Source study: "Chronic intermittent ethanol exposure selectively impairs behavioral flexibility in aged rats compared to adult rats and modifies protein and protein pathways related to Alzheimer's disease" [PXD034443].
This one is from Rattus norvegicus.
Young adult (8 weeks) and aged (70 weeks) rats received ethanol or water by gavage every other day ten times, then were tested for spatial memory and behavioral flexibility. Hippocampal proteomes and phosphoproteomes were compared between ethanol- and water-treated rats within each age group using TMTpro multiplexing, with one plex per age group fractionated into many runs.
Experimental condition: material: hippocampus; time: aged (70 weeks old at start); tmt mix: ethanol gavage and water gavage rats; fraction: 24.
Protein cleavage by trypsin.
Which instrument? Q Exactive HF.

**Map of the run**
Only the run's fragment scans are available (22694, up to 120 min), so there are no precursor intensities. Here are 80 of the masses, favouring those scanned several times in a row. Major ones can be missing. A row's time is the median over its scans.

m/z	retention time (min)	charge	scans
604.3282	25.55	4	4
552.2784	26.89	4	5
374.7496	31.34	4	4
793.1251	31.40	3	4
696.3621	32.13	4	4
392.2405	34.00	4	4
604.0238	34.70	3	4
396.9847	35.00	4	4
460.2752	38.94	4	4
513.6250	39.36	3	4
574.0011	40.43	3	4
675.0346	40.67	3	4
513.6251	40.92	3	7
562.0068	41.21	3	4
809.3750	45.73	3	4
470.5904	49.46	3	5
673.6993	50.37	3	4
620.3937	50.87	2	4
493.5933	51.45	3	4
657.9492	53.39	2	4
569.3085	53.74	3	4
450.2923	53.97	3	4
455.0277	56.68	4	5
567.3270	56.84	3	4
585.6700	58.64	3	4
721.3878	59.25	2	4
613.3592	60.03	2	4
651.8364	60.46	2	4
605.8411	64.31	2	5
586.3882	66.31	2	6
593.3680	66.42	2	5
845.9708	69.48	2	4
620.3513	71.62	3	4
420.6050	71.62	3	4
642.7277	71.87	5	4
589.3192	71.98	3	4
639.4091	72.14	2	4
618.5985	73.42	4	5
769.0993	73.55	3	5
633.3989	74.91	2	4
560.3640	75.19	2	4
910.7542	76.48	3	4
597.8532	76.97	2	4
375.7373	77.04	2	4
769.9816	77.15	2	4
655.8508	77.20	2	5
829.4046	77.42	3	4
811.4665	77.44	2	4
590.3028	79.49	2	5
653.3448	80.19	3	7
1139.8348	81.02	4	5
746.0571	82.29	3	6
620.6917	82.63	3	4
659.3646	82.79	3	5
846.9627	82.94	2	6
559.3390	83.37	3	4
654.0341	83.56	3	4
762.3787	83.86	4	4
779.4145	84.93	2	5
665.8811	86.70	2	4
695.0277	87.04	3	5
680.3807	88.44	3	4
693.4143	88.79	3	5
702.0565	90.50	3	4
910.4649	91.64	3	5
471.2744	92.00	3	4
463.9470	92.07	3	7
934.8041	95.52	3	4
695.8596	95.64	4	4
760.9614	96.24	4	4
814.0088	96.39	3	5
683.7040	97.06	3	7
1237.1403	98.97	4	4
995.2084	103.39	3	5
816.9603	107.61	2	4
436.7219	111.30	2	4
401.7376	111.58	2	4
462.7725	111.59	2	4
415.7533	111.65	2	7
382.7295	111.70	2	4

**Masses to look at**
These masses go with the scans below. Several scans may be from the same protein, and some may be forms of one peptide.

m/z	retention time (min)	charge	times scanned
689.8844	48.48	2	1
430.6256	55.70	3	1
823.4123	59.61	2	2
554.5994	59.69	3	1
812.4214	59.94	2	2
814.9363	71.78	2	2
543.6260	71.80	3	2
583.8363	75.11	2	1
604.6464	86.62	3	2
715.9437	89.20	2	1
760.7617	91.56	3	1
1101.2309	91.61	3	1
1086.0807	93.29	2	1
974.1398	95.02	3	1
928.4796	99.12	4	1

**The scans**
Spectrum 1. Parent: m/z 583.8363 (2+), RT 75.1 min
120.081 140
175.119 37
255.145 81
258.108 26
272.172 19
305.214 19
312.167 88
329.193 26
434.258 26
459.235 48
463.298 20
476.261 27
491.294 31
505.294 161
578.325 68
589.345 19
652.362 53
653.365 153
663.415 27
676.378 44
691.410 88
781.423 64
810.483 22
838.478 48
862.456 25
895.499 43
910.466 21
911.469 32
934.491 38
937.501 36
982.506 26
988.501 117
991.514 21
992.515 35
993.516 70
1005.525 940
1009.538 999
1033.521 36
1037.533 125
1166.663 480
Candidate peptides:
  (tmtpro)-WSLFGPR, 99%
Ion assignments: imm. F 120.081, y1 175.119, y2-NH3 255.145, y2 272.172, intact tag 305.214, y3-NH3 312.167, y3 329.193, y4-NH3 459.235, a1 463.298, y4 476.261, b1 491.294, b2 578.325, y5 589.345, a3 663.415, y6 676.378, b3 691.410, a4 810.483, b4 838.478, b5 895.499, p 1166.663

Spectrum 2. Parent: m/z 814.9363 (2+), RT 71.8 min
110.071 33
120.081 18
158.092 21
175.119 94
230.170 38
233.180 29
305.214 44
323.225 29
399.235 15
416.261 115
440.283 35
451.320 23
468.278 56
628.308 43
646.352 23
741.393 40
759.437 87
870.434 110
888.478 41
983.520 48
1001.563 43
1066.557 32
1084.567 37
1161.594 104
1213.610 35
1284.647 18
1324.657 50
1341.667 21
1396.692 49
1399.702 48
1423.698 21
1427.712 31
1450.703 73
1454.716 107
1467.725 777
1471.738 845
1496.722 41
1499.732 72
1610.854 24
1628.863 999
Candidate peptides:
  (tmtpro)-YC(cam)LELTEAGLR, 99%
Ion assignments: y1-NH3 158.092, y1 175.119, intact tag 305.214, y4-NH3 399.235, y4 416.261, a1 440.283, b1 468.278, b2 628.308, y6 646.352, b3 741.393, y7 759.437, b4 870.434, y8 888.478, b5 983.520, y9 1001.563, b6-H2O 1066.557, b6 1084.567, y10 1161.594, b7 1213.610, b8 1284.647, b9 1341.667, p 1628.863

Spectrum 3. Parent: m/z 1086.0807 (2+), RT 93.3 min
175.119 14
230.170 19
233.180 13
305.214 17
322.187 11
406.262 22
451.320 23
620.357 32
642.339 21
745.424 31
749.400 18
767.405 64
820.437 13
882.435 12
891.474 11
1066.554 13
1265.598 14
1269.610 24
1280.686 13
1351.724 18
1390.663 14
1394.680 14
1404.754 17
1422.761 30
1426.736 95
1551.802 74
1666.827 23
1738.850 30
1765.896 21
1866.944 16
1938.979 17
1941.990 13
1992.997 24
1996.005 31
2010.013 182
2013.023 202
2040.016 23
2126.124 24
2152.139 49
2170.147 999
Candidate peptides:
  (tmtpro)-TVDEAATLALDYMK(tmtpro), carrying a sodium ion in place of a proton (+21.982 Da) at an undetermined site, 90%
Ion assignments: intact tag 305.214, b1 406.262, y1 451.320, b3 620.357, y3 745.424, b4 749.400, y11-H2O++ 767.405, b5 820.437, y4 882.435, b6 891.474, y6 1066.554, y8 1280.686, y9 1351.724, y10-H2O 1404.754, y10 1422.761, b11 1426.736, y11 1551.802, y12 1666.827, y13 1765.896

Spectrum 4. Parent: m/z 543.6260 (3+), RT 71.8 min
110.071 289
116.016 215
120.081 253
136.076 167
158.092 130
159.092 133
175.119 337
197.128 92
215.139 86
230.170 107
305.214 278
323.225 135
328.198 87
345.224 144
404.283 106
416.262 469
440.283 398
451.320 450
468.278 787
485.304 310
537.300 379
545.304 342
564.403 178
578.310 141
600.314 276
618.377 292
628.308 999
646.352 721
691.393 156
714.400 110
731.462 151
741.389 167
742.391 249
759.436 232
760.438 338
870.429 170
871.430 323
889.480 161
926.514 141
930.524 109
The same neutral mass as scan 2, in a different charge state and at about the same time. Recurring here: scan 2's b1, b2, b3, b4, y1, y4, y6 and y7.
Candidate peptides:
  (tmtpro)-YC(cam)LELTEAGLR, 99%
Ion assignments: imm. Y 136.076, y1-NH3 158.092, y1 175.119, internal LT-H2O 197.128, internal LT 215.139, intact tag 305.214, y3-NH3 328.198, y3 345.224, y4 416.262, a1 440.283, b1 468.278, y5 545.304, a2 600.314, b2 628.308, y6 646.352, b3 741.389, y7 759.436, b4 870.429

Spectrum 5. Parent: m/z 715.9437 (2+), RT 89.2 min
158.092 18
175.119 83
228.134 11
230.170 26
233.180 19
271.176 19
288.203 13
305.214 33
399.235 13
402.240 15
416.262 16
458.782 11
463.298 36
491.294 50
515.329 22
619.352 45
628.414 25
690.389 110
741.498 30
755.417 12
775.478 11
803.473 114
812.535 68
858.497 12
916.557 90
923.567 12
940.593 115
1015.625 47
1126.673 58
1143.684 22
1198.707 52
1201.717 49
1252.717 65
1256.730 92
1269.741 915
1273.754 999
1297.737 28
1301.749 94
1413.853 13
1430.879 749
Candidate peptides:
  (tmtpro)-WQALLVQIR, 99%
Ion assignments: y1-NH3 158.092, y1 175.119, y2-NH3 271.176, y2 288.203, intact tag 305.214, y3-NH3 399.235, y3 416.262, a1 463.298, b1 491.294, y4 515.329, b2 619.352, y5 628.414, b3 690.389, y6 741.498, a4 775.478, b4 803.473, y7 812.535, b5 916.557, y8-NH3 923.567, y8 940.593, b6 1015.625, b7 1143.684, p 1430.879

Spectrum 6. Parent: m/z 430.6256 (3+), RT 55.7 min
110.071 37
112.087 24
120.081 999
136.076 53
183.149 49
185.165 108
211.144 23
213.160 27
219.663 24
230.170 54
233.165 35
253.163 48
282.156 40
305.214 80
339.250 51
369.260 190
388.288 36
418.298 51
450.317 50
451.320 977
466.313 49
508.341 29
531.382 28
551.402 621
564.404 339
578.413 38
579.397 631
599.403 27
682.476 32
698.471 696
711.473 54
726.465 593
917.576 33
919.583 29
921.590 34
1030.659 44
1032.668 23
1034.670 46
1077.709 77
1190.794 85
Candidate peptides:
  VIRPLFLK(tmtpro), 50%
  VIRPIFLK(tmtpro), 50%
Ion assignments, taking the likeliest candidate: imm. R-NH3 112.087, imm. F 120.081, internal PL-CO 183.149, a2 185.165, internal PL 211.144, b2 213.160, intact tag 305.214, b3 369.260, y1 451.320, b4 466.313, a5 551.402, y2 564.404, b5 579.397, a6 698.471, y3 711.473, b6 726.465, y6 1077.709, y7 1190.794

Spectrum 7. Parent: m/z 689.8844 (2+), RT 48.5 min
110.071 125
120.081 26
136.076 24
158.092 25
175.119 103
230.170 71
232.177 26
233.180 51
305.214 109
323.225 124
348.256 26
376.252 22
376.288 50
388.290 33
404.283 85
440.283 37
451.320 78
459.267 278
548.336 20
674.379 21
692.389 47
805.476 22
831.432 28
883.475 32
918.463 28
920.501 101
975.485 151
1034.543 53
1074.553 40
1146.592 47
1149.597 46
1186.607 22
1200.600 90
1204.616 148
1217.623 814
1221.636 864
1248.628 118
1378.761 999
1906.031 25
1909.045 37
Candidate peptides:
  (tmtpro)-VGSGSLDNLGR, 99%
Ion assignments: y1-NH3 158.092, y1 175.119, intact tag 305.214, a1 376.288, b1 404.283, y4 459.267, b3 548.336, b5-H2O 674.379, b5 692.389, b6 805.476, y8 831.432, y9 918.463, b7 920.501, y10 975.485, b8 1034.543, p 1378.761

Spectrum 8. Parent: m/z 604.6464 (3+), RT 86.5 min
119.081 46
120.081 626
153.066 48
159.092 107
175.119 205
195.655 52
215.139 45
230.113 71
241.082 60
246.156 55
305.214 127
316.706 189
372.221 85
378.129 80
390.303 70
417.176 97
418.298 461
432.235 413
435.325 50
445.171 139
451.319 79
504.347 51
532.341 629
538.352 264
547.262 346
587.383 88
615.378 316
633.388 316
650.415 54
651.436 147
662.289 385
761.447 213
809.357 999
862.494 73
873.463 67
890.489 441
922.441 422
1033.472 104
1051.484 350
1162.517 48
Candidate peptides:
  (tmtpro)-LNTQEIFDDWAR, 99%
Ion assignments: imm. F 120.081, imm. W 159.092, y1 175.119, internal TQ 230.113, y2 246.156, intact tag 305.214, internal FDD 378.129, a1 390.303, b1 418.298, y3 432.235, a2 504.347, b2 532.341, y4 547.262, b3-H2O 615.378, b3 633.388, y5 662.289, b4 761.447, y6 809.357, a5 862.494, b5-NH3 873.463, b5 890.489, y7 922.441, y8-H2O 1033.472, y8 1051.484, y9-NH3 1162.517

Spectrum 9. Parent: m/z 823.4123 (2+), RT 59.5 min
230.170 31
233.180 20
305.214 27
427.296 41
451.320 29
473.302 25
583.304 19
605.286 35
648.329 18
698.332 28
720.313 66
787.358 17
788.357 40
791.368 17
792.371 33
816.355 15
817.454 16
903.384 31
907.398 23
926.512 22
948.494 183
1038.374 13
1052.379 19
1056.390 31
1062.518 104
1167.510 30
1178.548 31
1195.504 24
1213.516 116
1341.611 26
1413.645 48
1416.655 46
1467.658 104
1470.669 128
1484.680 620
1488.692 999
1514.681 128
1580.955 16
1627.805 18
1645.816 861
Candidate peptides:
  (tmtpro)-YDDMAAAMK(tmtpro) with a sodium ion in place of a proton (+21.982 Da) (unlocalised), 35%
Ion assignments: intact tag 305.214, y1 451.320, b2 605.286, b3 720.313, y6 926.512, a8 1167.510, y8 1178.548, b8 1195.504, p 1645.816

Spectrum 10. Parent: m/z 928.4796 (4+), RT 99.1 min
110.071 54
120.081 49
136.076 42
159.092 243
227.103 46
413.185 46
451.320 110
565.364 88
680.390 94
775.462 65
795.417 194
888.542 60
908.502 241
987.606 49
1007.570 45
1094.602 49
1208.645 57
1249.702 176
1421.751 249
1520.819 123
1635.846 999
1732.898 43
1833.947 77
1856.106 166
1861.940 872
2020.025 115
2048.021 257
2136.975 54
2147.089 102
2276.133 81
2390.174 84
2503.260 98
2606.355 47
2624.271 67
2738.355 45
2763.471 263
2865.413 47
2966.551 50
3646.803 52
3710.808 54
Candidate peptides:
  (tmtpro)-RQWIVFDGDVDPEWVENLNSVLDDNK(tmtpro), 99%
Ion assignments: imm. F 120.081, imm. W 159.092, internal PE 227.103, internal PEW 413.185, y1 451.320, y2 565.364, y3 680.390, y4 795.417, b4 888.542, y5 908.502, b5 987.606, y6 1007.570, y7 1094.602, y8 1208.645, b7 1249.702, b9 1421.751, b10 1520.819, b11 1635.846, b12 1732.898, a13 1833.947, b13 1861.940, a14 2020.025, b14 2048.021, b15 2147.089, b16 2276.133, b17 2390.174, b18 2503.260

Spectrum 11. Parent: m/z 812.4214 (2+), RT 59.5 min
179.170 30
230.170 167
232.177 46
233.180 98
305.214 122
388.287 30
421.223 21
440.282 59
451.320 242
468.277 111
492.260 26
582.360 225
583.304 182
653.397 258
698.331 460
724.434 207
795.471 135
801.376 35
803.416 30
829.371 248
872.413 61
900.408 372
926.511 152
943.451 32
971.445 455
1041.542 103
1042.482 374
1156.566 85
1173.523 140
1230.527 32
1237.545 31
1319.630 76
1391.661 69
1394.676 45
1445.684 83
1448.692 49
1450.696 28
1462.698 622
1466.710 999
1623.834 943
Candidate peptides:
  (tmtpro)-YDDMAAAMK(tmtpro), 99%
Ion assignments: intact tag 305.214, a1 440.282, y1 451.320, b1 468.277, y2 582.360, b2 583.304, y3 653.397, b3 698.331, y4 724.434, y5 795.471, a4 801.376, p-H2O++ 803.416, b4 829.371, a5 872.413, b5 900.408, y6 926.511, a6 943.451, b6 971.445, y7 1041.542, b7 1042.482, y8 1156.566, b8 1173.523, p 1623.834

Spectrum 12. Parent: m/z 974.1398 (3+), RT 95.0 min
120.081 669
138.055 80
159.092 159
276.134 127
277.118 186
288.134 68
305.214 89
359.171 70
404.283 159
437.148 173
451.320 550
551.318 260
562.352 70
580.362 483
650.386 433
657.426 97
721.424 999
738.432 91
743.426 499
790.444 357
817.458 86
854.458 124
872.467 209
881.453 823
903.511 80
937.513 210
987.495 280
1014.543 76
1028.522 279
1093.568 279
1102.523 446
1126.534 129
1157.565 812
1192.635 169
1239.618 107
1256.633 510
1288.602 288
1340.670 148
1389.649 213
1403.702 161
Candidate peptides:
  (tmtpro)-VM(ox)VAC(cam)FEVFQTWDDEYEK(tmtpro), 99%
Ion assignments: imm. F 120.081, imm. W 159.092, internal FQ 276.134, internal FE 277.118, internal TW 288.134, intact tag 305.214, b1 404.283, internal C(cam)FE 437.148, y1 451.320, b2 551.318, y2-H2O 562.352, y2 580.362, b3 650.386, b4-CH4SO 657.426, b4 721.424, y3 743.426, b5-CH4SO 817.458, y4-H2O 854.458, y4 872.467, b5 881.453, y5 987.495, b6 1028.522, b7-CH4SO 1093.568, y6 1102.523, b7 1157.565, b8-CH4SO 1192.635, b8 1256.633, y7 1288.602, y8 1389.649, b9 1403.702
Probably mixed in: (tmtpro)-DGNDYSLGLTPTGVLVFEGETK(tmtpro) (3+), giving y4 738.432, y6 1014.543, b8 1126.534, b9 1239.618, b10 1340.670

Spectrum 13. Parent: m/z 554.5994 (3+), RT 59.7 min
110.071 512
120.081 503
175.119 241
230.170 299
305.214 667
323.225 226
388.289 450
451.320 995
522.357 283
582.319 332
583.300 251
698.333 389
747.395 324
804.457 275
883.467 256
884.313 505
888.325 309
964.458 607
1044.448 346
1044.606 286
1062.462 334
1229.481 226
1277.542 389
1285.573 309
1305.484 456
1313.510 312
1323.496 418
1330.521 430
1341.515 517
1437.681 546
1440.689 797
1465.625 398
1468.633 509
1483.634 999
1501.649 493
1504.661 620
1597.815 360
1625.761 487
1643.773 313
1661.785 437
Candidate peptides: none found

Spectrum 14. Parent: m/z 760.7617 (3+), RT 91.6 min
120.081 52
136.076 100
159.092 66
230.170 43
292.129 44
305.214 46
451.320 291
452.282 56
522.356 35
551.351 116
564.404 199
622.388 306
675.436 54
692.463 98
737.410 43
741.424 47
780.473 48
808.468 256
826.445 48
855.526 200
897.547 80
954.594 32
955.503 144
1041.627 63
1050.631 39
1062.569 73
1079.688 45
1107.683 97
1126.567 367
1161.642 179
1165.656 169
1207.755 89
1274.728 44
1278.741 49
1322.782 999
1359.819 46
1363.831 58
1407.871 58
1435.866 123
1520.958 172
Candidate peptides:
  (tmtpro)-FVAWM(ox)NGLSVYQIK(tmtpro), 99%
Ion assignments: imm. F 120.081, imm. Y 136.076, imm. W 159.092, internal YQ 292.129, intact tag 305.214, y1 451.320, b1 452.282, b2 551.351, y2 564.404, b3 622.388, y3-NH3 675.436, y3 692.463, a4 780.473, b4 808.468, y4 855.526, y5 954.594, b5 955.503, y6 1041.627, b7-CH4SO 1062.569, b7 1126.567

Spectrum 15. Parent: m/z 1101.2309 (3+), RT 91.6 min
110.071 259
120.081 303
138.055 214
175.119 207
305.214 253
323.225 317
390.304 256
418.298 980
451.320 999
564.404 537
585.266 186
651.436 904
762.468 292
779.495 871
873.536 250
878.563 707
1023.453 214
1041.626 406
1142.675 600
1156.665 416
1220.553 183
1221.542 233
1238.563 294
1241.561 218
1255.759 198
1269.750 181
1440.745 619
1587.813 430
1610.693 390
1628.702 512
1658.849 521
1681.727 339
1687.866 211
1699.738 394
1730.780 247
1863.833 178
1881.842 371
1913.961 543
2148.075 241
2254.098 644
Candidate peptides:
  QELEQHSVDTASTSDAVTFITYVQSLK(tmtpro), 90%
Ion assignments: imm. H 110.071, imm. F 120.081, intact tag 305.214, y1 451.320, y2 564.404, y3 651.436, y4-NH3 762.468, y4 779.495, y5 878.563, y6 1041.626, y7 1142.675, b11-H2O 1220.553, b11-NH3 1221.542, b11 1238.563, y8 1255.759, b15-H2O 1610.693, b15 1628.702, b16-H2O 1681.727, b16 1699.738, b18-H2O 1881.842

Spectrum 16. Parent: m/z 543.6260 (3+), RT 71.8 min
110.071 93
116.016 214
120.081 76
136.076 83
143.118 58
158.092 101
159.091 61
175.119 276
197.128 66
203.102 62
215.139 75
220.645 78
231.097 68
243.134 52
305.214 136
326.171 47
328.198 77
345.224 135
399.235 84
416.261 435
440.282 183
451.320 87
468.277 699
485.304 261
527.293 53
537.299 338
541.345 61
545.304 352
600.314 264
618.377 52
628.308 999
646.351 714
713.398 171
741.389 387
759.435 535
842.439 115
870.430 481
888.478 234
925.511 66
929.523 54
Same precursor as scan 4 and at about the same time. Recurring here: that scan's b3, b4, y1, y3, y4, y5, y6 and y7.
Candidate peptides:
  (tmtpro)-YC(cam)LELTEAGLR, 99%
Ion assignments: imm. Y 136.076, y1-NH3 158.092, y1 175.119, internal LT-H2O 197.128, internal TE-CO 203.102, internal LT 215.139, internal TE 231.097, internal LE 243.134, intact tag 305.214, y3-NH3 328.198, y3 345.224, y4-NH3 399.235, y4 416.261, a1 440.282, b1 468.277, y5-H2O 527.293, y5 545.304, a2 600.314, b2 628.308, y6 646.351, a3 713.398, b3 741.389, y7 759.435, a4 842.439, b4 870.430, y8 888.478

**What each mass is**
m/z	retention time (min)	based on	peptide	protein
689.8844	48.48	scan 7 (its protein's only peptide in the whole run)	(tmtpro)-VGSGSLDNLGR	Ppfia1 (rests on one peptide)
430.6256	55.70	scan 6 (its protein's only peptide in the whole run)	VIRPLFLK(tmtpro) (I or L uncertain)	Reep6 (or a close relative) (rests on one peptide)
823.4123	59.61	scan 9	(tmtpro)-YDDMAAAMK(tmtpro) with a sodium ion in place of a proton (+21.982 Da) (unlocalised) (only a guess)	Ywhag (or a close relative), if the peptide is right
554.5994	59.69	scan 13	unassigned	-
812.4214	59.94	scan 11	(tmtpro)-YDDMAAAMK(tmtpro)	Ywhag (or a close relative)
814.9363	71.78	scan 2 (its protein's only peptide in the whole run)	(tmtpro)-YC(cam)LELTEAGLR	Gskip (rests on one peptide)
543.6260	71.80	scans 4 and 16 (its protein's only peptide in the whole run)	(tmtpro)-YC(cam)LELTEAGLR	Gskip (rests on one peptide)
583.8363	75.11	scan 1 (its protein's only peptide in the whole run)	(tmtpro)-WSLFGPR	P33monox (rests on one peptide)
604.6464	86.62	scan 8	(tmtpro)-LNTQEIFDDWAR	Dync1h1
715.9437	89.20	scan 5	(tmtpro)-WQALLVQIR	Dync1h1
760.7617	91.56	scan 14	(tmtpro)-FVAWM(ox)NGLSVYQIK(tmtpro)	Dync1h1
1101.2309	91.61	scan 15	QELEQHSVDTASTSDAVTFITYVQSLK(tmtpro)	Dync1h1
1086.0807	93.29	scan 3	(tmtpro)-TVDEAATLALDYMK(tmtpro) plus a sodium ion in place of a proton (+21.982 Da), site not determined	Asrgl1
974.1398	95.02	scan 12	(tmtpro)-VM(ox)VAC(cam)FEVFQTWDDEYEK(tmtpro)	Dync1h1
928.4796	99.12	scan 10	(tmtpro)-RQWIVFDGDVDPEWVENLNSVLDDNK(tmtpro)	Dync1h1

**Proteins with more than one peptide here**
- Scans 5, 8, 10, 12, 14 and 15: 6 peptides of Cytoplasmic dynein 1 heavy chain 1 (Dync1h1, P38650). These scans cover residues 410-427, 691-702, 1077-1085, 1149-1175, 2296-2321 and 2947-2960 of its 4644 residues.